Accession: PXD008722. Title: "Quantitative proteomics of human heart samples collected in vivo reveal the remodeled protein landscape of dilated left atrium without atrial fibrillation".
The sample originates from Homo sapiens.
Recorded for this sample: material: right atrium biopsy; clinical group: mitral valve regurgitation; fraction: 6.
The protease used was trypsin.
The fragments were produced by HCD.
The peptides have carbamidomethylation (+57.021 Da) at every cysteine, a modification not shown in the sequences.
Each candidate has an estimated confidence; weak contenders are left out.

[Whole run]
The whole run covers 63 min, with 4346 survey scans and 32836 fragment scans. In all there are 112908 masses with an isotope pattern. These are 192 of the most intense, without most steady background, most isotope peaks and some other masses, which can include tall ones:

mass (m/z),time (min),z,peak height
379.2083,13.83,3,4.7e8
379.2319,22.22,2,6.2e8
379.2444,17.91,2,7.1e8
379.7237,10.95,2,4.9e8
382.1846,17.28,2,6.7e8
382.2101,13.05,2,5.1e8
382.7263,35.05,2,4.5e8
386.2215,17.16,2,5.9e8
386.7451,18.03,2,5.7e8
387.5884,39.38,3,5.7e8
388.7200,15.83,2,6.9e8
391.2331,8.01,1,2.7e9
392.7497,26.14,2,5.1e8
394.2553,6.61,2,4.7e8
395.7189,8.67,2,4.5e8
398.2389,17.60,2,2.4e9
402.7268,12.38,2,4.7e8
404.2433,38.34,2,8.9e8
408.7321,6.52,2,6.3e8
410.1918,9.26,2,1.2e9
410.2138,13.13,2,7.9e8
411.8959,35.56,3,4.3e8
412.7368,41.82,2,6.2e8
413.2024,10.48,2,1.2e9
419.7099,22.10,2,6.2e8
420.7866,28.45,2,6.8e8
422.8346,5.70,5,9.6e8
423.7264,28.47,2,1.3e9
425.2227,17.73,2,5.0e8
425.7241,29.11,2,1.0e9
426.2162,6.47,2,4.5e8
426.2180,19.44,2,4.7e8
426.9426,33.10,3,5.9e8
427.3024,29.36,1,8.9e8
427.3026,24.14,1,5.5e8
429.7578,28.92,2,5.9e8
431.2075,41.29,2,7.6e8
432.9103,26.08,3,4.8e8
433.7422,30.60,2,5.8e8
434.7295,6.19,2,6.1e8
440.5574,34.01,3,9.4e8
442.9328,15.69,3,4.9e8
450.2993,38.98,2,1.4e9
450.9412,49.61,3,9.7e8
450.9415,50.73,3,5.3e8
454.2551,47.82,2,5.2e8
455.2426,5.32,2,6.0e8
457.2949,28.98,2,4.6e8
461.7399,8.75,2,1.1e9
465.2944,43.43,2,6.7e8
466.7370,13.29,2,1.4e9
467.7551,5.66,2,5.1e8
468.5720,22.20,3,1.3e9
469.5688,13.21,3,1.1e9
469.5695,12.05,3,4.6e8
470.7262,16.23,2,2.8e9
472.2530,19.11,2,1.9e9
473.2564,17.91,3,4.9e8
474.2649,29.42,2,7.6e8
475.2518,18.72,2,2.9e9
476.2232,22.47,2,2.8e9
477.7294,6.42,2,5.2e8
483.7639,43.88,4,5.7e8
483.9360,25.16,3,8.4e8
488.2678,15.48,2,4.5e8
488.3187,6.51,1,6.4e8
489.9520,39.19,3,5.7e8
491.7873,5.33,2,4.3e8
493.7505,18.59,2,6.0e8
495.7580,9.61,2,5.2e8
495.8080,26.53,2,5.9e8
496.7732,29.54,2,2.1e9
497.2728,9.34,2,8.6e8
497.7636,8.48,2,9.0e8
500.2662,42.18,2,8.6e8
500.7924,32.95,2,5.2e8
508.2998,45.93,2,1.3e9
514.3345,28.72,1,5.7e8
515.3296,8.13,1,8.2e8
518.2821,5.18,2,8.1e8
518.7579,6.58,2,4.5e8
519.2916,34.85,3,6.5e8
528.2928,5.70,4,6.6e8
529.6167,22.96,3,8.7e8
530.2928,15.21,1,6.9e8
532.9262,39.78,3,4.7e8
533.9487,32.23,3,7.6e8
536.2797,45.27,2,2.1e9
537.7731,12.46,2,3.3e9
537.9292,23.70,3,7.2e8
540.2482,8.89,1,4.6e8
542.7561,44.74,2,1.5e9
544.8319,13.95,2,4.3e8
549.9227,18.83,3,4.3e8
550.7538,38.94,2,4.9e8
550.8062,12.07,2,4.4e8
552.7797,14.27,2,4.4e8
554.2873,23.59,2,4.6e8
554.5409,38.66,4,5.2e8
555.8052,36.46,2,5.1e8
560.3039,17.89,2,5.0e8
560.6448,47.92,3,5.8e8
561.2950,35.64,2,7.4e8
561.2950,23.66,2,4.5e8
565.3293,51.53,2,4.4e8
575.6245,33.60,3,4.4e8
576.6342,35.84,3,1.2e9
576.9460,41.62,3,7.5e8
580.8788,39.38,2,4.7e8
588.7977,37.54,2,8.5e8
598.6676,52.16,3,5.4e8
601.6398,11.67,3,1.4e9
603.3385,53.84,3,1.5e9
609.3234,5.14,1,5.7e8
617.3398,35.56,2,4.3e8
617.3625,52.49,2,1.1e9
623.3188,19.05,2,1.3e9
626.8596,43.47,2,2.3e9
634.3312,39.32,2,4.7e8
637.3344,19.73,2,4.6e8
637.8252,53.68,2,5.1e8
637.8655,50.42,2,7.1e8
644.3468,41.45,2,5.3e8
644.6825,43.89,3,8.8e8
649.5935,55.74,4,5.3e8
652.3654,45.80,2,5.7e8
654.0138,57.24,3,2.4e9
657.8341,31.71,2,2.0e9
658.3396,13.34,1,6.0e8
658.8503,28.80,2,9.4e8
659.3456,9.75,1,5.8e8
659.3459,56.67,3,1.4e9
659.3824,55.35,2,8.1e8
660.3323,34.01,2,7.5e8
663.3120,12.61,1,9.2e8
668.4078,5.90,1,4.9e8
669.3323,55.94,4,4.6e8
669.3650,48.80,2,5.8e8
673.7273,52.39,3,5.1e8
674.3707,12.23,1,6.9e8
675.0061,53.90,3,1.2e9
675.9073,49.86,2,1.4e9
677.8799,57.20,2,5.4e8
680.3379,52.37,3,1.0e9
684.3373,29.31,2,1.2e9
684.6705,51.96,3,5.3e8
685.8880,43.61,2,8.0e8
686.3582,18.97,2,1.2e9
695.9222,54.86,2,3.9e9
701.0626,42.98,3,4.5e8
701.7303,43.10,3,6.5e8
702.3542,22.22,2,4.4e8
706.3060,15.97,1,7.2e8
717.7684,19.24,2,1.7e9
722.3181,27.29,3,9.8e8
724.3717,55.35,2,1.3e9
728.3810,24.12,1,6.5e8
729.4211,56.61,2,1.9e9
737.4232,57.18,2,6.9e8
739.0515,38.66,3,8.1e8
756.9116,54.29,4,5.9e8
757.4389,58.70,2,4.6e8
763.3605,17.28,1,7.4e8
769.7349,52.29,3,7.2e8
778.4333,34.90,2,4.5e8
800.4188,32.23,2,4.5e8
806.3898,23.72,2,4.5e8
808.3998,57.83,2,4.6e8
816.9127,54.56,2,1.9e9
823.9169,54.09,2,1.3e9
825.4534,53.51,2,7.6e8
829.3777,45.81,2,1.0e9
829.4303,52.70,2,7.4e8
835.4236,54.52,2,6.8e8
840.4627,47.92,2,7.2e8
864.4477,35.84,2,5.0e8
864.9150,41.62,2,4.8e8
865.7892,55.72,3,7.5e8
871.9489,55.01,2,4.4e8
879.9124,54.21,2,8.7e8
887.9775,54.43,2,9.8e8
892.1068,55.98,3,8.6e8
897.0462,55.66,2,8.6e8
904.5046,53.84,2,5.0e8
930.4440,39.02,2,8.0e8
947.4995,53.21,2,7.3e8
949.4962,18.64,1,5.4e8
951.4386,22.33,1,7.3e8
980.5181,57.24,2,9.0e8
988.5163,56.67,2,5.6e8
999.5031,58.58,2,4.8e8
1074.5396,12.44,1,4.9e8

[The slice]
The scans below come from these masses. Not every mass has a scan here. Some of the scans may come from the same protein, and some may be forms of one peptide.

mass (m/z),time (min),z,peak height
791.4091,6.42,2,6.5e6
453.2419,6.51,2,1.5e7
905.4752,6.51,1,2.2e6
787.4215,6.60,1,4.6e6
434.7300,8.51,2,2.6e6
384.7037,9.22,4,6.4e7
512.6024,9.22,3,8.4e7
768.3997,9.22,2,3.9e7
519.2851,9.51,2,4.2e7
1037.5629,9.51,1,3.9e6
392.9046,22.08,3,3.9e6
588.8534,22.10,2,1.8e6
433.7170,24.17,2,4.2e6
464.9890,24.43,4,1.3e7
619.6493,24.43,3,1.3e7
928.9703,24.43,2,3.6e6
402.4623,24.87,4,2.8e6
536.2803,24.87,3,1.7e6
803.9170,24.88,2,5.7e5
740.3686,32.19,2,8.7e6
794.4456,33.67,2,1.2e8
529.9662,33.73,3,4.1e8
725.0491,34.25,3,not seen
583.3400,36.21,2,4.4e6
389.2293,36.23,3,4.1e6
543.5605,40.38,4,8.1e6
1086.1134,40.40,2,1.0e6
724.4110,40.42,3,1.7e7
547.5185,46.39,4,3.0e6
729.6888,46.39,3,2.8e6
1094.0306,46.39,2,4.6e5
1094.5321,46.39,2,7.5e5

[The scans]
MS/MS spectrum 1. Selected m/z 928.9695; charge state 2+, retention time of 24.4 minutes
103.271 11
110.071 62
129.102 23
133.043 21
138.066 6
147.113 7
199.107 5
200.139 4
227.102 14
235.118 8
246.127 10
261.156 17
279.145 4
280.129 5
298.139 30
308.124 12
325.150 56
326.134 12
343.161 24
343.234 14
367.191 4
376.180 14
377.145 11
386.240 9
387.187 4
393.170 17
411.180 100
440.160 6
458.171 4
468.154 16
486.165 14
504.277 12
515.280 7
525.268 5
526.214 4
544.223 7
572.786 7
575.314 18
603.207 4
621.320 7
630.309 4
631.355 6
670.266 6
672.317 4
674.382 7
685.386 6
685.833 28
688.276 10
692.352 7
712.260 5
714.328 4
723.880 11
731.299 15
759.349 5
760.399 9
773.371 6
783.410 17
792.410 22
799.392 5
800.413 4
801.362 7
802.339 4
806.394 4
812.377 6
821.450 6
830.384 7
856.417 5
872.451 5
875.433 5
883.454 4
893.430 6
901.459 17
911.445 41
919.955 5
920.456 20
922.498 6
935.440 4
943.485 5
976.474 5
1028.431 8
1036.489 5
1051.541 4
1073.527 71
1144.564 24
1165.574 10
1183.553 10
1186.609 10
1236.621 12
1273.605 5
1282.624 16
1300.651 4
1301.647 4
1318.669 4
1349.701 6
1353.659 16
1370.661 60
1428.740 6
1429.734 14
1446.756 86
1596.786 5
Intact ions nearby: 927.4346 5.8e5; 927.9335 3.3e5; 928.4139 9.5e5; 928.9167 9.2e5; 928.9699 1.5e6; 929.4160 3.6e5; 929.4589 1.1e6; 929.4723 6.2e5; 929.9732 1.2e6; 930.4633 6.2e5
Interpretation: CLHPLANETFVAKDNK
Estimated confidence: high, 99%
Lower-ranked matches: nothing close
Peak labels: {"411.18": "b3", "1446.76": "y13", "110.07": "imm H", "129.10": "y1-H2O", "792.41": "y14^2", "133.04": "a1", "920.46": "precursor-NH3^2", "575.31": "y5", "261.16": "y2", "783.41": "y14-H2O^2", "393.17": "b3-H2O", "1282.62": "b11", "1353.66": "b12", "1429.73": "y13-NH3", "376.18": "y3", "504.28": "y4", "1236.62": "y11", "723.88": "y13^2", "1183.55": "b10", "1165.57": "y10", "246.13": "a2", "235.12": "internal HP", "621.32": "b5", "674.38": "y6", "147.11": "y1", "692.35": "b6", "1428.74": "y13-H2O", "1349.70": "y12", "922.50": "y8", "821.45": "y7", "525.27": "internal PLANE", "919.96": "precursor-H2O^2", "1596.79": "b14", "1036.49": "b9", "200.14": "internal AK", "935.44": "b8", "806.39": "b7", "1051.54": "y9"}

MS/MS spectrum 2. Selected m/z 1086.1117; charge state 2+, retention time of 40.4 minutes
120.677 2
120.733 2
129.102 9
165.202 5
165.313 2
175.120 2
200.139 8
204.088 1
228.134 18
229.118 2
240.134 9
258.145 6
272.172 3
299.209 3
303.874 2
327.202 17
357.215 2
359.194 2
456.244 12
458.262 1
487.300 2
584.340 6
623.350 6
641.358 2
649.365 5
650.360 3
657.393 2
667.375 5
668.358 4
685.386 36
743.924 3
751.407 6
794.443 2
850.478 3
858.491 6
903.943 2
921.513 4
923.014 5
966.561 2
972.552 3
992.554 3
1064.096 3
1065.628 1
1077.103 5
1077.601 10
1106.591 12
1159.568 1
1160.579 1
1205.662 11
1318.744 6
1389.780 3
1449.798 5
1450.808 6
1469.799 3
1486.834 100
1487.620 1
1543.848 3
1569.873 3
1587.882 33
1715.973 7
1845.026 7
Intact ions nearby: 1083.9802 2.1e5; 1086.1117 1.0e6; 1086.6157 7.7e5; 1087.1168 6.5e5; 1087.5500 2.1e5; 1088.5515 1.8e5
Interpretation: NLVEKTPALVNAAVTYSKPR
Estimated confidence: high, 99%
Lower-ranked matches: nothing close
Peak labels: {"1486.83": "y14", "685.39": "b6", "1587.88": "y15", "228.13": "b2", "327.20": "b3", "1106.59": "y10", "456.24": "b4", "1205.66": "y11", "1077.60": "precursor-NH3^2", "240.13": "internal EK-H2O", "200.14": "a2", "1715.97": "y16", "1845.03": "y17", "258.15": "internal EK", "751.41": "y6", "858.49": "y16^2", "1318.74": "y12", "584.34": "b5", "923.01": "y17^2", "667.38": "b6-H2O", "1077.10": "precursor-H2O^2", "921.51": "y8", "668.36": "b6-NH3", "1469.80": "y14-NH3", "650.36": "y5", "743.92": "y14^2", "972.55": "y18^2", "1569.87": "y15-H2O", "1389.78": "y13", "299.21": "a3", "850.48": "y7", "992.55": "y9", "272.17": "y2", "357.22": "internal VEK", "657.39": "a6", "359.19": "internal EKT", "966.56": "b9", "794.44": "y15^2", "487.30": "y4", "175.12": "y1", "229.12": "internal VE", "1065.63": "b10", "458.26": "internal VEKT"}

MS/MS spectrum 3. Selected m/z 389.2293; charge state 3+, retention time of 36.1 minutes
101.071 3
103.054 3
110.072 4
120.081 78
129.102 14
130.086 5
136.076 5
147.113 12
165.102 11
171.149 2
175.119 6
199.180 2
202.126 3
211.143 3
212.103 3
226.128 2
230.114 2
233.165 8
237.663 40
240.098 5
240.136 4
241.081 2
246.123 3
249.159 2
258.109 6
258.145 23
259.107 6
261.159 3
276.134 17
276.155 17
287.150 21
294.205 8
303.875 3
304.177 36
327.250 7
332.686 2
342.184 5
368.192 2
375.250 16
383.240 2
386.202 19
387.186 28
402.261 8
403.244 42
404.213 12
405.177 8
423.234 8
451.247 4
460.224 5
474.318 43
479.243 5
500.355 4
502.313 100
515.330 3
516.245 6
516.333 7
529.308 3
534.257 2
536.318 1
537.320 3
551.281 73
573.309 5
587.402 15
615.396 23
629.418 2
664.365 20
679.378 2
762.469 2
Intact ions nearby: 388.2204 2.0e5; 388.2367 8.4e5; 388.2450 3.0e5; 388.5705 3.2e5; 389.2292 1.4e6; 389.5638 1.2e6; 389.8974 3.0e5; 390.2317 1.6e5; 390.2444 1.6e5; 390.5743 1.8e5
Interpretation: FRVVIFQEK
Estimated confidence: high, 99%
Lower-ranked matches: nothing close
Peak labels: {"502.31": "b4", "120.08": "imm F", "551.28": "y4", "474.32": "a4", "403.24": "b3", "304.18": "b2", "387.19": "y3-NH3", "615.40": "b5", "258.15": "y2-H2O", "287.15": "b2-NH3", "664.37": "y5", "386.20": "y3-H2O", "276.13": "internal FQ", "276.16": "y2", "375.25": "a3", "587.40": "a5", "129.10": "y1-H2O", "404.21": "y3", "147.11": "y1", "405.18": "internal FQE", "233.17": "internal IF-CO", "258.11": "internal QE", "130.09": "y1-NH3", "240.10": "internal QE-H2O", "261.16": "internal IF", "101.07": "imm Q", "202.13": "b3^2", "534.26": "y4-NH3", "230.11": "internal QE-CO", "762.47": "b6", "332.69": "y5^2"}

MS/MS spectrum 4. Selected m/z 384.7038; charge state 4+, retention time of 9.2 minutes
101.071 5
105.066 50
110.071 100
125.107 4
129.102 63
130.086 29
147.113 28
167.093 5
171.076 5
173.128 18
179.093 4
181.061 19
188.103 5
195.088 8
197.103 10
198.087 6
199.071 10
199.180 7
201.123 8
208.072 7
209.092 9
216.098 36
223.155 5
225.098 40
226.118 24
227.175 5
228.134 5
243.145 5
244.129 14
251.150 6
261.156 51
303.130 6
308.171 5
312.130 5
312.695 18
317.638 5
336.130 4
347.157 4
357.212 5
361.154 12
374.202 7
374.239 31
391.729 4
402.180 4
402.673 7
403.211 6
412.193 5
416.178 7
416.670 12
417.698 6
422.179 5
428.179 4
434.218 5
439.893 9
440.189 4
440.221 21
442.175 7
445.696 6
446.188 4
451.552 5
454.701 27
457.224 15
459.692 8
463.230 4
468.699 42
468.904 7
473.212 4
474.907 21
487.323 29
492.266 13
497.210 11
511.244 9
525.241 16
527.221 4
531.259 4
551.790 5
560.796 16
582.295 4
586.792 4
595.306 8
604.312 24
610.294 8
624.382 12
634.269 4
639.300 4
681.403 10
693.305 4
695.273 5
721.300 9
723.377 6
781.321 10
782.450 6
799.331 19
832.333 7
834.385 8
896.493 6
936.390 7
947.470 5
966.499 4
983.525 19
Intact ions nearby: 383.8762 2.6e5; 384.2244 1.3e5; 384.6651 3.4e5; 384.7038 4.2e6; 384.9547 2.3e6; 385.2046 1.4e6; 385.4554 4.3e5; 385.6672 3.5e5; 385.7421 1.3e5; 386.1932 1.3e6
Interpretation: LSQSHSNTGHIINK
Estimated confidence: high, 99%
Lower-ranked matches: nothing close
Peak labels: {"110.07": "imm H", "129.10": "y1-H2O", "261.16": "y2", "225.10": "internal SH", "216.10": "internal SQ", "374.24": "y3", "487.32": "y4", "130.09": "y1-NH3", "147.11": "y1", "604.31": "y11^2", "474.91": "y13^3", "983.53": "y9", "312.70": "y5^2", "173.13": "a2", "525.24": "b10^2", "560.80": "y10^2", "244.13": "y2-NH3", "492.27": "y9^2", "624.38": "y5", "197.10": "internal SH-CO", "681.40": "y6", "595.31": "y11-H2O^2", "201.12": "b2", "195.09": "internal GH", "374.20": "y10^3", "199.18": "internal II-CO", "251.15": "internal HI", "782.45": "y7", "403.21": "y11^3", "198.09": "internal SQ-H2O", "303.13": "internal SQS", "896.49": "y8", "227.18": "internal II", "312.13": "internal SHS", "308.17": "internal GHI", "243.15": "y2-H2O", "188.10": "internal SQ-CO", "167.09": "internal GH-CO", "223.16": "internal HI-CO", "551.79": "y10-H2O^2", "101.07": "imm Q", "228.13": "internal IN", "357.21": "y3-NH3", "440.19": "internal SQSH", "966.50": "y9-NH3", "391.73": "y7^2"}

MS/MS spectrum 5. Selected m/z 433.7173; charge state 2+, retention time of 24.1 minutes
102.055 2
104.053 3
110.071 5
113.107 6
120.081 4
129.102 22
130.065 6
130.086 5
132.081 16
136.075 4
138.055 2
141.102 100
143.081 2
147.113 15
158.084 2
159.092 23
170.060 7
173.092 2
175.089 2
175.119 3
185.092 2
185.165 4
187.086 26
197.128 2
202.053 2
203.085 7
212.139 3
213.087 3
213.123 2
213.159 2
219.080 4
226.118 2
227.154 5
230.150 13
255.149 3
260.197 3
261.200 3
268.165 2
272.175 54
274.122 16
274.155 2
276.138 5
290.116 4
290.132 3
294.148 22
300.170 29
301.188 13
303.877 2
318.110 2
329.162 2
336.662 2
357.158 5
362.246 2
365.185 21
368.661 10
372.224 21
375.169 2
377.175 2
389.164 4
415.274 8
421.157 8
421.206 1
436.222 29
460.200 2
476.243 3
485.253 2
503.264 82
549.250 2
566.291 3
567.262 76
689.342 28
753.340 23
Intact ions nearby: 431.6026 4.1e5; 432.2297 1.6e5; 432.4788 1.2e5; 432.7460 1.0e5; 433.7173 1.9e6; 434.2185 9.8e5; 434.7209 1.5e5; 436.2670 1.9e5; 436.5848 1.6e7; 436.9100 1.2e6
Interpretation: LWMAAM[+15.9949]K
Estimated confidence: high, 99%
Lower-ranked matches: nothing close
Peak labels: {"503.26": "y5-CH4SO", "567.26": "y5", "272.18": "a2", "436.22": "y4", "300.17": "b2", "689.34": "y6-CH4SO", "159.09": "imm W", "753.34": "y6", "129.10": "y1-H2O", "294.15": "y2", "372.22": "y4-CH4SO", "365.19": "y3", "274.12": "internal MAA", "147.11": "y1", "301.19": "y3-CH4SO", "230.15": "y2-CH4SO", "368.66": "y6-NH3^2", "421.16": "internal MAAM[+15.9949]", "130.09": "y1-NH3", "276.14": "y2-H2O", "290.12": "internal AAM[+15.9949]", "389.16": "internal WMA", "104.05": "imm M", "460.20": "internal WMAA", "377.18": "y6^2"}

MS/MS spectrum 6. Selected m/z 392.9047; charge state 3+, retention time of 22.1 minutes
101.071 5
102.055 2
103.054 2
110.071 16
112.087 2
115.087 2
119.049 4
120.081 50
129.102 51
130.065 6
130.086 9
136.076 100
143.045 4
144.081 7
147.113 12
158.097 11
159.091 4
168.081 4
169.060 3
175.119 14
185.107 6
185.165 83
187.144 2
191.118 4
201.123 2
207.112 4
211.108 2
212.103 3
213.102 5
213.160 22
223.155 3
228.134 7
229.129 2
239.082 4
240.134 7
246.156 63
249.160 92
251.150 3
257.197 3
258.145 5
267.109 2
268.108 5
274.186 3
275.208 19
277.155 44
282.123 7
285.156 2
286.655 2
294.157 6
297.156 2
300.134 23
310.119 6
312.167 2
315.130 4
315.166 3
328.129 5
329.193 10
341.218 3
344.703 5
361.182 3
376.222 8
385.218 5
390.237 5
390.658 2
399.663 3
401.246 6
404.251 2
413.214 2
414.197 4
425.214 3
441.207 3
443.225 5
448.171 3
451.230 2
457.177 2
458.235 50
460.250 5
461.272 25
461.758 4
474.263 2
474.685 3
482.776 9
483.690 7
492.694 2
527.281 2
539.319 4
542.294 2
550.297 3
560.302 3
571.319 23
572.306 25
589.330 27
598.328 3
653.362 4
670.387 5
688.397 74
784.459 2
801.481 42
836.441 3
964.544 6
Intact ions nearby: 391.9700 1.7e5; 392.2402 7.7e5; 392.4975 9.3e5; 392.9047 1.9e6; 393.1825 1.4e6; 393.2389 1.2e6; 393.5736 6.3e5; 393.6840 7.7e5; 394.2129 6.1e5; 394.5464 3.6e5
Interpretation: VLYLVQGEKK
Estimated confidence: high, 99%
Lower-ranked matches: nothing close
Peak labels: {"136.08": "imm Y", "249.16": "internal LY-CO", "185.17": "a2", "688.40": "y6", "129.10": "y1-H2O", "277.16": "internal LY", "801.48": "y7", "589.33": "y5", "461.27": "y4", "572.31": "y5-NH3", "571.32": "y5-H2O", "213.16": "b2", "275.21": "y2", "147.11": "y1", "482.78": "y8^2", "130.09": "y1-NH3", "376.22": "b3", "240.13": "internal EK-H2O", "228.13": "internal VQ", "964.54": "y8", "401.25": "y7^2", "344.70": "y6^2", "101.07": "imm Q", "258.15": "internal EK", "443.23": "internal QGEK", "390.24": "internal LYL", "670.39": "y6-H2O", "315.13": "internal QGE", "414.20": "internal VQGE", "539.32": "y9^2", "257.20": "y2-H2O", "341.22": "internal LVQ", "315.17": "internal GEK", "102.06": "imm E", "285.16": "internal VQG", "474.26": "y8-NH3^2", "784.46": "y7-NH3", "297.16": "internal GEK-H2O", "286.66": "y5-NH3^2", "404.25": "y3"}

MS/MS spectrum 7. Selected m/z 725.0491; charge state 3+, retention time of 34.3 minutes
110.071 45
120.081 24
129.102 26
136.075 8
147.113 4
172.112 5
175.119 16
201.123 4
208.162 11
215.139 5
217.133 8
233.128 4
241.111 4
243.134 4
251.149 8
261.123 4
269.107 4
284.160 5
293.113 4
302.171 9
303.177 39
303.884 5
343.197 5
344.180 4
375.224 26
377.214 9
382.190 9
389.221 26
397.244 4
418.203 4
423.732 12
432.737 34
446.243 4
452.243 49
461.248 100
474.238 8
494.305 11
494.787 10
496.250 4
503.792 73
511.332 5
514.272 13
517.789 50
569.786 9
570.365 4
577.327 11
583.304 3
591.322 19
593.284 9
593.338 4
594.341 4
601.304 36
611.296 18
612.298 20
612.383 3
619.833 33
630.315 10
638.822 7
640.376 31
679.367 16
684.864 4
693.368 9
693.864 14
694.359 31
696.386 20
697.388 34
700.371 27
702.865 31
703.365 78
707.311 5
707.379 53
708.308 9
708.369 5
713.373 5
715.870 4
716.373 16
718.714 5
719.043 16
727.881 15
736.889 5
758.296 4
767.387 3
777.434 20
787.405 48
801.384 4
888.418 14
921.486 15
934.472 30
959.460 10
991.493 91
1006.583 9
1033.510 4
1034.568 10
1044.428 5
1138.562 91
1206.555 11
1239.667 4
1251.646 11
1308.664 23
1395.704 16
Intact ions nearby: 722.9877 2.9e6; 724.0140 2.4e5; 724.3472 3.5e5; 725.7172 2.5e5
Interpretation: RLLQEHSGIFGFSVSHTTR at M+1
Estimated confidence: high, 99%
Lower-ranked matches: nothing close
Peak labels: {"461.25": "b8^2", "991.49": "y9", "1138.56": "y10", "517.79": "b9^2", "452.24": "b8-H2O^2", "787.41": "y7", "110.07": "imm H", "601.30": "y5", "432.74": "b7^2", "619.83": "b11^2", "640.38": "b5", "934.47": "y8", "700.37": "y6", "389.22": "b6^2", "120.08": "imm F", "1308.66": "y12", "777.43": "b6", "591.32": "b10^2", "175.12": "y1", "1395.70": "y13", "719.04": "precursor-NH3^3", "921.49": "b8", "727.88": "b13-H2O^2", "693.86": "b12^2 M+1", "514.27": "y4", "423.73": "b7-H2O^2", "1251.65": "y11", "494.31": "b4-NH3", "1034.57": "b9", "569.79": "y10^2", "377.21": "y3", "693.37": "b12^2", "1006.58": "a9", "511.33": "b4", "736.89": "b13^2", "718.71": "precursor-H2O^3", "496.25": "y9^2", "612.38": "a5"}

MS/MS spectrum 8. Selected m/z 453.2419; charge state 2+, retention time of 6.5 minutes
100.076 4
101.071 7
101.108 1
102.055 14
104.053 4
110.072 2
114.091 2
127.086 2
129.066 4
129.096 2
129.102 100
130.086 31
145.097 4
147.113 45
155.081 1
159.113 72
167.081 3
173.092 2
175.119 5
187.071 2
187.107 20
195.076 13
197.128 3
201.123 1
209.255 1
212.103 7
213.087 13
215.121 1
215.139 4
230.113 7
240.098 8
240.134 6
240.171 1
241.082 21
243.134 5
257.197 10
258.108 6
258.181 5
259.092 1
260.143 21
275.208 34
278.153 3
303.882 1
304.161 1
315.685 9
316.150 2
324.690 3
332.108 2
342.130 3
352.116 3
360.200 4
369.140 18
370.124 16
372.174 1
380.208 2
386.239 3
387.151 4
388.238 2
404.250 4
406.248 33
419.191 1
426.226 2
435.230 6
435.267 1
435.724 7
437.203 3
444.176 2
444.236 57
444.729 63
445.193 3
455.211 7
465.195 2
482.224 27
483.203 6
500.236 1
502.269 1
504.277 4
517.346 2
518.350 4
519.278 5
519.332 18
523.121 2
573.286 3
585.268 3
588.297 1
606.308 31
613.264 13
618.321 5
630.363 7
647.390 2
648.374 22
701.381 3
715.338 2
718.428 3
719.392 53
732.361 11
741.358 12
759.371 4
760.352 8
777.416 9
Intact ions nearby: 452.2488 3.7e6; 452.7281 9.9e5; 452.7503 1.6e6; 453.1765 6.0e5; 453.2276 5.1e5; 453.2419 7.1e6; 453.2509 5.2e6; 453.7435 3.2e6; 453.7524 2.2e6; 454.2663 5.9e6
Interpretation: QEEIMKK
Estimated confidence: high, 99%
Lower-ranked matches: nothing close
Peak labels: {"129.10": "y1-H2O", "444.73": "precursor-NH3^2", "444.24": "precursor-H2O^2", "147.11": "y1", "275.21": "y2", "406.25": "y3", "130.09": "y1-NH3", "482.22": "b4-H2O", "648.37": "y5", "241.08": "b2-NH3", "260.14": "internal MK", "519.33": "y4", "369.14": "b3-H2O", "370.12": "b3-NH3", "102.06": "imm E", "613.26": "b5-H2O", "741.36": "b6-H2O", "257.20": "y2-H2O", "315.69": "y5-H2O^2", "777.42": "y6", "240.10": "b2-H2O", "230.11": "a2", "630.36": "y5-H2O", "101.07": "a1", "483.20": "b4-NH3", "258.11": "b2", "243.13": "internal EI", "258.18": "y2-NH3", "387.15": "b3", "215.14": "internal EI-CO", "104.05": "imm M", "759.37": "b6", "324.69": "y5^2", "388.24": "y3-H2O", "380.21": "y6-H2O^2", "500.24": "b4", "101.11": "imm K", "502.27": "internal EIMK", "259.09": "internal EE", "372.17": "internal EEI"}

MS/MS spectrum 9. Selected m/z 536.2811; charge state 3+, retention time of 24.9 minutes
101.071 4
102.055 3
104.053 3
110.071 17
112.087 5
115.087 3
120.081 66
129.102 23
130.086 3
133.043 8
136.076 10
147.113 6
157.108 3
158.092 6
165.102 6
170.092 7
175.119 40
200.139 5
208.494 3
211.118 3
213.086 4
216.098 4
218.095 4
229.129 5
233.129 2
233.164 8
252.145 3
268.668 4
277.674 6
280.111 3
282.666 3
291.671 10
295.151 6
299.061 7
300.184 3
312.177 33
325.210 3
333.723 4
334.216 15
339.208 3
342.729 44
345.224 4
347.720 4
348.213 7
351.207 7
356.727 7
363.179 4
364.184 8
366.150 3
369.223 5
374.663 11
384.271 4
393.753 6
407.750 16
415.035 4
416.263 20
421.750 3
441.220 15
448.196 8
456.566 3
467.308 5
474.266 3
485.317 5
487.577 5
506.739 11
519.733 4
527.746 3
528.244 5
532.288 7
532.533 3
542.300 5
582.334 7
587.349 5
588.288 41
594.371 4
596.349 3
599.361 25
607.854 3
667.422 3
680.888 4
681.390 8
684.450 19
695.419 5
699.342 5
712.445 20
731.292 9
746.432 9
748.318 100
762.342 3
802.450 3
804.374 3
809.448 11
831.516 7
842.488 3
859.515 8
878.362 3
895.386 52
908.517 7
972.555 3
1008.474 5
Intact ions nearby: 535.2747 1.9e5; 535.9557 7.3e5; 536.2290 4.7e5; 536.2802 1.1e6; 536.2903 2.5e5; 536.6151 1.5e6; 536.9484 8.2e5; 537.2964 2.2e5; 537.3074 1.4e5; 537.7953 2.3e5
Interpretation: RKVTNLFCFEHR
Estimated confidence: high, 99%
Lower-ranked matches: nothing close
Peak labels: {"748.32": "y5", "120.08": "imm F", "895.39": "y6", "588.29": "y4", "175.12": "y1", "312.18": "y2", "599.36": "b5", "712.45": "b6", "684.45": "a6", "110.07": "imm H", "441.22": "y3", "374.66": "y5^2", "291.67": "b5-NH3^2", "731.29": "y5-NH3", "859.52": "b7", "133.04": "imm C(cam)", "448.20": "y6^2", "582.33": "b5-NH3", "348.21": "b6-NH3^2", "356.73": "b6^2", "831.52": "a7", "158.09": "y1-NH3", "295.15": "y2-NH3", "695.42": "b6-NH3", "1008.47": "y7", "112.09": "imm R-NH3", "485.32": "b4", "467.31": "b4-H2O", "347.72": "b6-H2O^2", "384.27": "b3", "216.10": "internal TN", "157.11": "y1-H2O", "366.15": "y5-NH3^2", "102.06": "imm E", "300.18": "b5^2", "842.49": "b7-NH3", "421.75": "b7-NH3^2", "878.36": "y6-NH3"}

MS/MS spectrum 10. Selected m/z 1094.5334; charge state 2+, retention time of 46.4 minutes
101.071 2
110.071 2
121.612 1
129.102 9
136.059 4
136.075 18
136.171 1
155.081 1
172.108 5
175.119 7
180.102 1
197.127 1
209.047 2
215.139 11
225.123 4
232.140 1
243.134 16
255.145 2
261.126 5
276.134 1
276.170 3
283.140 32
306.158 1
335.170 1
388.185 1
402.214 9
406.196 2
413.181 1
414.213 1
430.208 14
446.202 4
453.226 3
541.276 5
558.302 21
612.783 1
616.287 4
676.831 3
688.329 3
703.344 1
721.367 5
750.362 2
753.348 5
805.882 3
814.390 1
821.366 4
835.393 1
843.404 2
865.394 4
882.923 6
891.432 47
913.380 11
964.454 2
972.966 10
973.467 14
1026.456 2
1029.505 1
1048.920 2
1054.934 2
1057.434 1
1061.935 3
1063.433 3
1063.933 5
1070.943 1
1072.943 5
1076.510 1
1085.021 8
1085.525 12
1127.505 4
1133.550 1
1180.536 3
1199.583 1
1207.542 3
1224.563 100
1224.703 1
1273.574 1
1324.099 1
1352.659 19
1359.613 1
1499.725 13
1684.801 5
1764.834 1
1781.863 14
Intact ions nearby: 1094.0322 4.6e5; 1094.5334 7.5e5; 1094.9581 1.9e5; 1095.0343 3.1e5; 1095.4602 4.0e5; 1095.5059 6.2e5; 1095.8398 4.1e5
Interpretation: ELYPGQFKPTICHYFMR at M+1
Estimated confidence: high, 99%
Lower-ranked matches: nothing close
Peak labels: {"1224.56": "y9", "891.43": "y14^2", "283.14": "internal PGQ", "558.30": "internal PGQFK", "1352.66": "y10", "136.08": "imm Y", "243.13": "b2", "430.21": "internal PGQF", "973.47": "y15^2 M+1", "1781.86": "y14", "1499.73": "y11", "1085.53": "precursor-NH3^2", "913.38": "y6", "215.14": "a2", "972.97": "y15^2", "1085.02": "precursor-H2O^2", "175.12": "y1", "882.92": "y14-NH3^2", "753.35": "y5", "1684.80": "y13", "616.29": "y4", "446.20": "internal YPGQ", "225.12": "b2-H2O", "1127.51": "y8", "688.33": "b6", "453.23": "y3", "1207.54": "y9-NH3", "276.17": "internal FK", "676.83": "y10^2", "805.88": "y12-NH3^2", "406.20": "b3", "110.07": "imm H", "964.45": "y15-NH3^2", "101.07": "imm Q", "750.36": "y11^2", "1026.46": "y7", "1029.51": "y16^2", "1764.83": "y14-NH3", "612.78": "y9^2", "835.39": "b7", "814.39": "y12^2", "155.08": "internal PG", "276.13": "internal QF", "306.16": "y2", "388.19": "b3-H2O"}

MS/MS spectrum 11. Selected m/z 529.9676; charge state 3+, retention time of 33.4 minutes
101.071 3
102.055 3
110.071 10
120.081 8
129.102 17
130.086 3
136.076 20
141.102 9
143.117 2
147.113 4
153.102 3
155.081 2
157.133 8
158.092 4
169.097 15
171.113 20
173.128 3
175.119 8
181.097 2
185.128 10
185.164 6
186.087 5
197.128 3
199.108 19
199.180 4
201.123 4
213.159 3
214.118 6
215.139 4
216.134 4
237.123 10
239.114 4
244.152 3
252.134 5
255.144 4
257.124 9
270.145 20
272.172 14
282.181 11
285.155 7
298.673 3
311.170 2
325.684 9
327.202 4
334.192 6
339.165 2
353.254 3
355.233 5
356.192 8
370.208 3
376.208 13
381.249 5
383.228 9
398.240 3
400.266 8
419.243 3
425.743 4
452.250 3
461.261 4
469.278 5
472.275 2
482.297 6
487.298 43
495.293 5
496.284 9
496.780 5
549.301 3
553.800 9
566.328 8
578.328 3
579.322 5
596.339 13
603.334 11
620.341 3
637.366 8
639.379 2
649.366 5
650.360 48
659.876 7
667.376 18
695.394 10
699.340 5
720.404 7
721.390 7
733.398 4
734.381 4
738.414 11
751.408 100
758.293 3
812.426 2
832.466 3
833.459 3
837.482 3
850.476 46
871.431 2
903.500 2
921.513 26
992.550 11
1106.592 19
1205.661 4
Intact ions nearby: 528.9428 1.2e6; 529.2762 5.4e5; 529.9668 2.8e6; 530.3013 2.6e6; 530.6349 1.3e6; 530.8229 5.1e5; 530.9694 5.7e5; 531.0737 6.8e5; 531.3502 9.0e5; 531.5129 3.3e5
Against scan 2, the neutral mass is about 583.33 Da lighter. Recurring here: scan 2's y4, y5, y6, y7, y8, y9, y10 and y11. Moved by the same mass: that scan's b9 to 383.23 (b4 here), b10 to 482.30 (b5 here).
Interpretation: TPALVNAAVTYSKPR
Estimated confidence: high, 98%
Lower-ranked matches: nothing close
Peak labels: {"751.41": "y6", "650.36": "y5", "850.48": "y7", "487.30": "y4", "921.51": "y8", "136.08": "imm Y", "171.11": "a2", "270.15": "b3", "199.11": "b2", "1106.59": "y10", "667.38": "b7", "169.10": "internal PA", "272.17": "y2", "596.34": "b6", "376.21": "y6^2", "992.55": "y9", "603.33": "y11^2", "738.41": "b8", "282.18": "internal PAL", "185.13": "internal AL", "695.39": "y13^2", "553.80": "y10^2", "383.23": "b4", "496.28": "y14^3", "257.12": "internal NAA", "141.10": "internal PA-CO", "325.68": "y5^2", "566.33": "internal PALVNA", "400.27": "y3", "356.19": "internal VNAA", "175.12": "y1", "157.13": "internal AL-CO", "721.39": "b8-NH3", "285.16": "internal VNA", "659.88": "y12^2", "720.40": "b8-H2O", "214.12": "internal VN", "482.30": "b5", "185.16": "internal LV-CO", "186.09": "internal NA", "381.25": "internal PALV", "495.29": "internal PALVN", "649.37": "b7-H2O", "355.23": "a4", "496.78": "y9^2", "252.13": "b3-H2O", "425.74": "y7^2", "201.12": "internal VT", "461.26": "y8^2", "158.09": "y1-NH3", "1205.66": "y11", "327.20": "internal LVN", "216.13": "internal SK", "733.40": "y6-H2O", "255.14": "y2-NH3", "734.38": "y6-NH3", "398.24": "internal ALVN", "213.16": "internal LV", "837.48": "b9", "832.47": "y7-H2O", "452.25": "y8-H2O^2", "578.33": "b6-H2O", "244.15": "y4^2", "173.13": "internal VT-CO", "181.10": "b2-H2O", "903.50": "y8-H2O", "639.38": "a7"}

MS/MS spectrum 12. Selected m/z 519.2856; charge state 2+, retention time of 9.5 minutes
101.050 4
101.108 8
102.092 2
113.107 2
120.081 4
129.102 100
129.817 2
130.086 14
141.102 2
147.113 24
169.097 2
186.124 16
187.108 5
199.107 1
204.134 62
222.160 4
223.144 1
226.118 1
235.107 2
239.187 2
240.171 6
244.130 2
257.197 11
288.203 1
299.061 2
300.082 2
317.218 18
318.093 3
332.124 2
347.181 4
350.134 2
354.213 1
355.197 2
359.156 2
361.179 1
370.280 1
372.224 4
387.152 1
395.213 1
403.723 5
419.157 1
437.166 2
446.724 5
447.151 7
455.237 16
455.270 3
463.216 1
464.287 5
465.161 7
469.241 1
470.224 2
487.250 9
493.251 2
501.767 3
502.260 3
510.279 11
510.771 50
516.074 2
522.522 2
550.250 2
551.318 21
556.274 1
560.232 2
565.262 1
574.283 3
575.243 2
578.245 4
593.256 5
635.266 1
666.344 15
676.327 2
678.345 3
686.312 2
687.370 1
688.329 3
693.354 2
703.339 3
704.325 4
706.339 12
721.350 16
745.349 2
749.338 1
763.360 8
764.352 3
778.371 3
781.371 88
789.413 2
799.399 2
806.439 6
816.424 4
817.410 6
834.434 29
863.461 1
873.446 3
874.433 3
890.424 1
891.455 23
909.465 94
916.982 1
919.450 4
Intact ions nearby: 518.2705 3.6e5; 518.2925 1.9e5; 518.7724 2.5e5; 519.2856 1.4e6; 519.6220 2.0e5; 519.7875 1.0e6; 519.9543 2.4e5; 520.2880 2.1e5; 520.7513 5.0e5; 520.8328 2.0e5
Interpretation: KKDDSFLGK
Estimated confidence: high, 99%
Lower-ranked matches: nothing close
Peak labels: {"129.10": "y1-H2O", "909.47": "y8", "781.37": "y7", "204.13": "y2", "510.77": "precursor-NH3^2", "834.43": "b7", "147.11": "y1", "891.46": "b8", "551.32": "y5", "317.22": "y3", "455.24": "y8^2", "186.12": "y2-H2O", "721.35": "b6", "666.34": "y6", "130.09": "y1-NH3", "257.20": "b2", "510.28": "precursor-H2O^2", "487.25": "b4", "101.11": "a1", "763.36": "y7-H2O", "465.16": "internal DDSF", "240.17": "b2-NH3", "806.44": "a7", "817.41": "b7-NH3", "464.29": "y4", "446.72": "y8-NH3^2", "187.11": "y2-NH3", "816.42": "b7-H2O", "120.08": "imm F", "704.33": "b6-NH3", "372.22": "b3", "318.09": "internal DDS", "703.34": "b6-H2O", "874.43": "b8-NH3", "574.28": "b5", "873.45": "b8-H2O", "764.35": "y7-NH3", "350.13": "internal DSF", "359.16": "internal KDD", "332.12": "internal DSF-H2O", "300.08": "internal DDS-H2O", "470.22": "b4-NH3", "693.35": "a6", "244.13": "b4^2", "239.19": "b2-H2O", "355.20": "b3-NH3", "235.11": "internal SF", "354.21": "b3-H2O", "863.46": "a8", "463.22": "internal DSFL", "469.24": "b4-H2O", "556.27": "b5-H2O", "361.18": "b6^2"}

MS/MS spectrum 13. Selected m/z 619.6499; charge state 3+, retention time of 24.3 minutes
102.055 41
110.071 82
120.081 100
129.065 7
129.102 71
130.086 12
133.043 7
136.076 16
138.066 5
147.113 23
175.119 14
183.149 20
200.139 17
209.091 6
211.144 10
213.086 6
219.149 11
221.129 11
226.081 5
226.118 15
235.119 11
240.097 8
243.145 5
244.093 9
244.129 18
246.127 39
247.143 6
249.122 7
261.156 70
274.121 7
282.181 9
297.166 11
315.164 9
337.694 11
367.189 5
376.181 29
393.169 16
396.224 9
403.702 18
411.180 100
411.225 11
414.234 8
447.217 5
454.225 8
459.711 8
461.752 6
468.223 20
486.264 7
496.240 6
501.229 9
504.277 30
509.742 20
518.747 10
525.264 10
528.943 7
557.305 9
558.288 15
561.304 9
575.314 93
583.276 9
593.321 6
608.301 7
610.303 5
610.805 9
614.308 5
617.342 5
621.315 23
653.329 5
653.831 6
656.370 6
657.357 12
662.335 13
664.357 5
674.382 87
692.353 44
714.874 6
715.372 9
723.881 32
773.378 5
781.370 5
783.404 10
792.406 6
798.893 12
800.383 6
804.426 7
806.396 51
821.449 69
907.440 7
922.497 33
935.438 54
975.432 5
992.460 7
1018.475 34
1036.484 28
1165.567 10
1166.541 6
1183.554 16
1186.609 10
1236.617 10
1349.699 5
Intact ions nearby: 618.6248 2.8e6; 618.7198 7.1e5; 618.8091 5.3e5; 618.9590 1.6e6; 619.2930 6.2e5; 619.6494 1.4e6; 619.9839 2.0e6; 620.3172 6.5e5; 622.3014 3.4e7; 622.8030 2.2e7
The same neutral mass as scan 1, in a different charge state and at about the same time. The peaks in common include scan 1's y5, y6, y7, y8, y11, y12, y13^2 and y14^2.
Interpretation: CLHPLANETFVAKDNK
Estimated confidence: high, 99%
Lower-ranked matches: nothing close
Peak labels: {"120.08": "imm F", "411.18": "b3", "575.31": "y5", "674.38": "y6", "110.07": "imm H", "129.10": "y1-H2O", "261.16": "y2", "821.45": "y7", "935.44": "b8", "806.40": "b7", "692.35": "b6", "102.06": "imm E", "246.13": "a2", "1018.48": "b9-H2O", "922.50": "y8", "723.88": "y13^2", "504.28": "y4", "376.18": "y3", "1036.48": "b9", "621.32": "b5", "147.11": "y1", "509.74": "b9-H2O^2", "468.22": "b8^2", "183.15": "internal PL-CO", "403.70": "b7^2", "244.13": "y2-NH3", "200.14": "internal AK", "1183.55": "b10", "393.17": "b3-H2O", "558.29": "y5-NH3", "798.89": "b14^2", "130.09": "y1-NH3", "657.36": "y6-NH3", "337.69": "y6^2", "219.15": "internal FV-CO", "221.13": "internal TF-CO", "235.12": "internal HP", "411.23": "y7^2", "783.40": "y14-H2O^2", "1236.62": "y11", "211.14": "internal PL", "525.26": "internal PLANE", "518.75": "b9^2", "557.31": "y5-H2O", "583.28": "b10-H2O^2", "396.22": "internal PLAN", "244.09": "internal NE", "282.18": "internal PLA", "315.16": "internal AKD", "715.37": "y13-NH3^2", "459.71": "b8-NH3^2", "414.23": "internal VAKD", "274.12": "b2", "907.44": "a8", "804.43": "y7-NH3", "249.12": "internal TF", "133.04": "a1", "486.26": "y4-H2O", "714.87": "y13-H2O^2", "593.32": "a5", "461.75": "y8^2", "247.14": "internal FV", "656.37": "y6-H2O", "792.41": "y14^2", "610.30": "y11-NH3^2", "1349.70": "y12", "243.15": "y2-H2O", "226.08": "internal NE-H2O", "664.36": "a6"}

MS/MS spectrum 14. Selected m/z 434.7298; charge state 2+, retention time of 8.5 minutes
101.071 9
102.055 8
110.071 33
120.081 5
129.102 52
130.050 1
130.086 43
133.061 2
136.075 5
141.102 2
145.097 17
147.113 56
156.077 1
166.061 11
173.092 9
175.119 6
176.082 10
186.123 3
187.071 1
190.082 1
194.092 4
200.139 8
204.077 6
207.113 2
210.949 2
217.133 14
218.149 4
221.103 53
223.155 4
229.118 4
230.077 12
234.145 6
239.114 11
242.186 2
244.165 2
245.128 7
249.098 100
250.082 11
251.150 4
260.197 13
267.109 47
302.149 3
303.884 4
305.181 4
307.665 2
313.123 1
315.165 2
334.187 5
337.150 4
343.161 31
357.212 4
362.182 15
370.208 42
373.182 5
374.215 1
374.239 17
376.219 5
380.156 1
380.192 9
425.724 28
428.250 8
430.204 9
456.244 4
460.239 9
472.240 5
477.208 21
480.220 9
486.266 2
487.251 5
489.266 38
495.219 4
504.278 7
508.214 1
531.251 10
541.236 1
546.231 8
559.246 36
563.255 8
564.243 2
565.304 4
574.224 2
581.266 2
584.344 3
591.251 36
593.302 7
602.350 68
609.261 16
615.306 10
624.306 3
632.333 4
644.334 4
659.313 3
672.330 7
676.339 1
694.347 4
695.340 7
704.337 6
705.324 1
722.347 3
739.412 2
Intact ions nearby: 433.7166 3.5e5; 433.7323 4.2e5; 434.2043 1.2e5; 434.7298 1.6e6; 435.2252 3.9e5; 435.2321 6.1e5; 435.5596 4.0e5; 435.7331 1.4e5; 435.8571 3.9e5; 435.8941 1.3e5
Interpretation: EHIDNIK
Estimated confidence: high, 99%
Lower-ranked matches: nothing close
Peak labels: {"249.10": "b2-H2O", "602.35": "y5", "147.11": "y1", "129.10": "y1-H2O", "267.11": "b2", "130.09": "y1-NH3", "370.21": "y6^2", "489.27": "y4", "591.25": "b5-H2O", "110.07": "imm H", "343.16": "internal IDN", "425.72": "precursor-H2O^2", "477.21": "b4-H2O", "374.24": "y3", "609.26": "b5", "362.18": "b3-H2O", "260.20": "y2", "230.08": "internal DN", "239.11": "a2", "480.22": "internal HIDN", "380.19": "b3", "102.06": "a1", "704.34": "b6-H2O", "472.24": "y4-NH3", "251.15": "internal HI", "357.21": "y3-NH3", "223.16": "internal HI-CO", "229.12": "internal ID", "495.22": "b4", "456.24": "internal IDNI", "694.35": "a6", "722.35": "b6", "584.34": "y5-H2O", "581.27": "a5", "739.41": "y6", "242.19": "y2-H2O", "705.32": "b6-NH3"}

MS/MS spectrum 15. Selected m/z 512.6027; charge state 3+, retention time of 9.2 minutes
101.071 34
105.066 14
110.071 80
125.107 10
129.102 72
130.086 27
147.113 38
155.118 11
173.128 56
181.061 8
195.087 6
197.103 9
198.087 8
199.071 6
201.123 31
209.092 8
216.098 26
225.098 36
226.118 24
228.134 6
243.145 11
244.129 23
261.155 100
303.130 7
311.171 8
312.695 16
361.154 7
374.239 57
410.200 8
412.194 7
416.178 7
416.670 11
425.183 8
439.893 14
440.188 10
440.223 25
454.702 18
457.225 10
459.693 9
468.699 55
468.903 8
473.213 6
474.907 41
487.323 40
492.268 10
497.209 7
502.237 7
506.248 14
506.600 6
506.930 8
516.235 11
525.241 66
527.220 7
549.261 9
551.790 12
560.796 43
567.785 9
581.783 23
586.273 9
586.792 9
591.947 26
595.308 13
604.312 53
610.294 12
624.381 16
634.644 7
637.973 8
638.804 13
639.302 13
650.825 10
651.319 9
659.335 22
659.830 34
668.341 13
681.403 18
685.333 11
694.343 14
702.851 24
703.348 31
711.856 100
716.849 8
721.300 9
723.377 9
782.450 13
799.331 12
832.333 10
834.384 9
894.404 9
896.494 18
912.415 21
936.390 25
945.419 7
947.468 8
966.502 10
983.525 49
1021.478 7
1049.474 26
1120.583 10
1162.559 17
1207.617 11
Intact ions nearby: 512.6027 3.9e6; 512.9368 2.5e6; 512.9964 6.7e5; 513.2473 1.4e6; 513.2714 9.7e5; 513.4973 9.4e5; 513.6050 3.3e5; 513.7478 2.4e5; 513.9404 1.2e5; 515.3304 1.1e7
The same neutral mass as scan 4, in a different charge state and at about the same time. Shared peaks include that scan's y6, y7, y8, y9, y9^2, y10^2, y11^2 and y13^3.
Interpretation: LSQSHSNTGHIINK
Estimated confidence: high, 99%
Lower-ranked matches: nothing close
Peak labels: {"711.86": "y13^2", "261.16": "y2", "110.07": "imm H", "129.10": "y1-H2O", "525.24": "b10^2", "374.24": "y3", "173.13": "a2", "604.31": "y11^2", "983.53": "y9", "560.80": "y10^2", "474.91": "y13^3", "487.32": "y4", "147.11": "y1", "225.10": "internal SH", "101.07": "imm Q", "659.83": "y12-NH3^2", "201.12": "b2", "703.35": "y13-NH3^2", "130.09": "y1-NH3", "216.10": "internal SQ", "1049.47": "b10", "702.85": "y13-H2O^2", "581.78": "b11^2", "244.13": "y2-NH3", "659.34": "y12-H2O^2", "912.42": "b9", "896.49": "y8", "681.40": "y6", "1162.56": "b11", "624.38": "y5", "312.70": "y5^2", "595.31": "y11-H2O^2", "668.34": "y12^2", "782.45": "y7", "551.79": "y10-H2O^2", "1207.62": "y11", "243.15": "y2-H2O", "516.24": "b10-H2O^2", "440.19": "internal SQSH", "492.27": "y9^2", "966.50": "y9-NH3", "1120.58": "y10", "197.10": "internal SH-CO", "894.40": "b9-H2O", "506.93": "precursor-NH3^3", "311.17": "b3-H2O", "198.09": "internal SQ-H2O", "1021.48": "a10", "303.13": "internal SQS", "228.13": "internal IN", "195.09": "internal GH", "506.60": "precursor-H2O^3"}

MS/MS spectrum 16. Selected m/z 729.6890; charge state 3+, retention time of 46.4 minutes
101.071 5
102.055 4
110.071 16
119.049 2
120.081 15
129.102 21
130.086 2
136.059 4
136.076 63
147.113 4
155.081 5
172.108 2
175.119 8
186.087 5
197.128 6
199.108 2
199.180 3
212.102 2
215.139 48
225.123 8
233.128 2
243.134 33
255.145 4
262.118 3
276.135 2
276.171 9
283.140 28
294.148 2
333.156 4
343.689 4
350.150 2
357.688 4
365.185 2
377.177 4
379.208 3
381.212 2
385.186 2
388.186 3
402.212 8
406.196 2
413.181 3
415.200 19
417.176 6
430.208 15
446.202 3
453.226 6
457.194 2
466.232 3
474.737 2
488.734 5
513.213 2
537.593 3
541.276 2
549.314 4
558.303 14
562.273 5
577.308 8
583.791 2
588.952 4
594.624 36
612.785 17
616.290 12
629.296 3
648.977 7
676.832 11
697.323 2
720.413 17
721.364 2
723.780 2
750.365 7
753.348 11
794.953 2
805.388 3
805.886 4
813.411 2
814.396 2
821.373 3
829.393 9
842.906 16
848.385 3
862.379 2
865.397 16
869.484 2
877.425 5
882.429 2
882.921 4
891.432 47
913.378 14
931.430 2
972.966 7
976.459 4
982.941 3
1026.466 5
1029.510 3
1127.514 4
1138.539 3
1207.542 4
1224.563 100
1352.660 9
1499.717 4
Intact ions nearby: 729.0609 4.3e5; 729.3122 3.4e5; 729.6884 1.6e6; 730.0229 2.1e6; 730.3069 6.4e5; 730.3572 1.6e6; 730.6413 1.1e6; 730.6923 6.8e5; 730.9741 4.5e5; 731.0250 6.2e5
Interpretation: ELYPGQFKPTICHYFMR
Estimated confidence: high, 99%
Lower-ranked matches: nothing close
Peak labels: {"1224.56": "y9", "136.08": "imm Y", "215.14": "a2", "891.43": "y14^2", "594.62": "y14^3", "243.13": "b2", "283.14": "internal PGQ", "612.79": "y9^2", "842.91": "y13^2", "110.07": "imm H", "120.08": "imm F", "430.21": "internal PGQF", "913.38": "y6", "558.30": "internal PGQFK", "616.29": "y4", "753.35": "y5", "676.83": "y10^2", "1352.66": "y10", "276.17": "internal FK", "175.12": "y1", "225.12": "b2-H2O", "972.97": "y15^2", "750.37": "y11^2", "648.98": "y15^3", "453.23": "y3", "1026.47": "y7", "101.07": "imm Q", "186.09": "internal GQ", "155.08": "internal PG", "1499.72": "y11", "1127.51": "y8", "882.92": "y14-NH3^2", "377.18": "y5^2", "805.89": "y12-NH3^2", "333.16": "internal GQF", "102.06": "a1", "1207.54": "y9-NH3", "446.20": "internal YPGQ", "805.39": "y12-H2O^2", "388.19": "b3-H2O", "1029.51": "y16^2", "814.40": "y12^2", "457.19": "y6^2", "882.43": "y14-H2O^2", "276.14": "internal QF", "199.11": "internal PT", "406.20": "b3"}

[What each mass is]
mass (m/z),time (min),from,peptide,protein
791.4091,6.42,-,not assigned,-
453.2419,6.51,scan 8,QEEIMKK,CAVIN4
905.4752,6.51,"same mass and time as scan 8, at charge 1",QEEIMKK,CAVIN4
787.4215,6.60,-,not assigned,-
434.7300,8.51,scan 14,EHIDNIK,CAVIN4
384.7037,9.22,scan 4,LSQSHSNTGHIINK,CAVIN4
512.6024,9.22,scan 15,LSQSHSNTGHIINK,CAVIN4
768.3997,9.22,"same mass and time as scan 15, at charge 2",LSQSHSNTGHIINK,CAVIN4
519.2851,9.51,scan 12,KKDDSFLGK,PARVA
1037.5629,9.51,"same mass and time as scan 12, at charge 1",KKDDSFLGK,PARVA
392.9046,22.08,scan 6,VLYLVQGEKK,DCTN4
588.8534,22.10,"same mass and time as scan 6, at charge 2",VLYLVQGEKK,DCTN4
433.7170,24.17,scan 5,LWMAAM[+15.9949]K,GSTO1
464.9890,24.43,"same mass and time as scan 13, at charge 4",CLHPLANETFVAKDNK,FHL1 (or a close relative)
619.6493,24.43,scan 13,CLHPLANETFVAKDNK,FHL1 (or a close relative)
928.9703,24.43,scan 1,CLHPLANETFVAKDNK,FHL1 (or a close relative)
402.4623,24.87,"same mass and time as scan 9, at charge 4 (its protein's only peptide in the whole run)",RKVTNLFCFEHR,ZFPL1 (rests on one peptide)
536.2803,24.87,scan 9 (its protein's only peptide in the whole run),RKVTNLFCFEHR,ZFPL1 (rests on one peptide)
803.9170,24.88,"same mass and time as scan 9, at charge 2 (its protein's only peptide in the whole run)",RKVTNLFCFEHR,ZFPL1 (rests on one peptide)
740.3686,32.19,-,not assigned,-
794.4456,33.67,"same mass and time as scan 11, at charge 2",TPALVNAAVTYSKPR,ATP5MG
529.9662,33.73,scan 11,TPALVNAAVTYSKPR,ATP5MG
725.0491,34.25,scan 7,RLLQEHSGIFGFSVSHTTR at M+1,GUK1
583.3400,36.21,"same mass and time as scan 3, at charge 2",FRVVIFQEK,CAVIN4
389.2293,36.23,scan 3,FRVVIFQEK,CAVIN4
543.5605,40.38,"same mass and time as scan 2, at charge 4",NLVEKTPALVNAAVTYSKPR,ATP5MG
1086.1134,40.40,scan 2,NLVEKTPALVNAAVTYSKPR,ATP5MG
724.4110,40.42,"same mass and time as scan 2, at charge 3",NLVEKTPALVNAAVTYSKPR,ATP5MG
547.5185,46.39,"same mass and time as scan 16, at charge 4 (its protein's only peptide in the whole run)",ELYPGQFKPTICHYFMR,SIRT2 (rests on one peptide)
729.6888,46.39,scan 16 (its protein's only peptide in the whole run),ELYPGQFKPTICHYFMR,SIRT2 (rests on one peptide)
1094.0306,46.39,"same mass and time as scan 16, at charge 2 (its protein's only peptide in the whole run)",ELYPGQFKPTICHYFMR,SIRT2 (rests on one peptide)
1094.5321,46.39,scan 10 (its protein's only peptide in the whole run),ELYPGQFKPTICHYFMR at M+1,SIRT2 (rests on one peptide)

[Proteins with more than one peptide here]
- Scans 2 and 11: 2 peptides of ATP synthase F(0) complex subunit g, mitochondrial (ATP5MG, O75964). These scans cover residues 7-26 of its 103 residues.
- Scans 3, 4, 8, 14 and 15: 4 peptides of Caveolae-associated protein 4 (CAVIN4, Q5BKX8). These scans cover residues 75-88, 121-127, 130-138 and 193-199 of its 364 residues.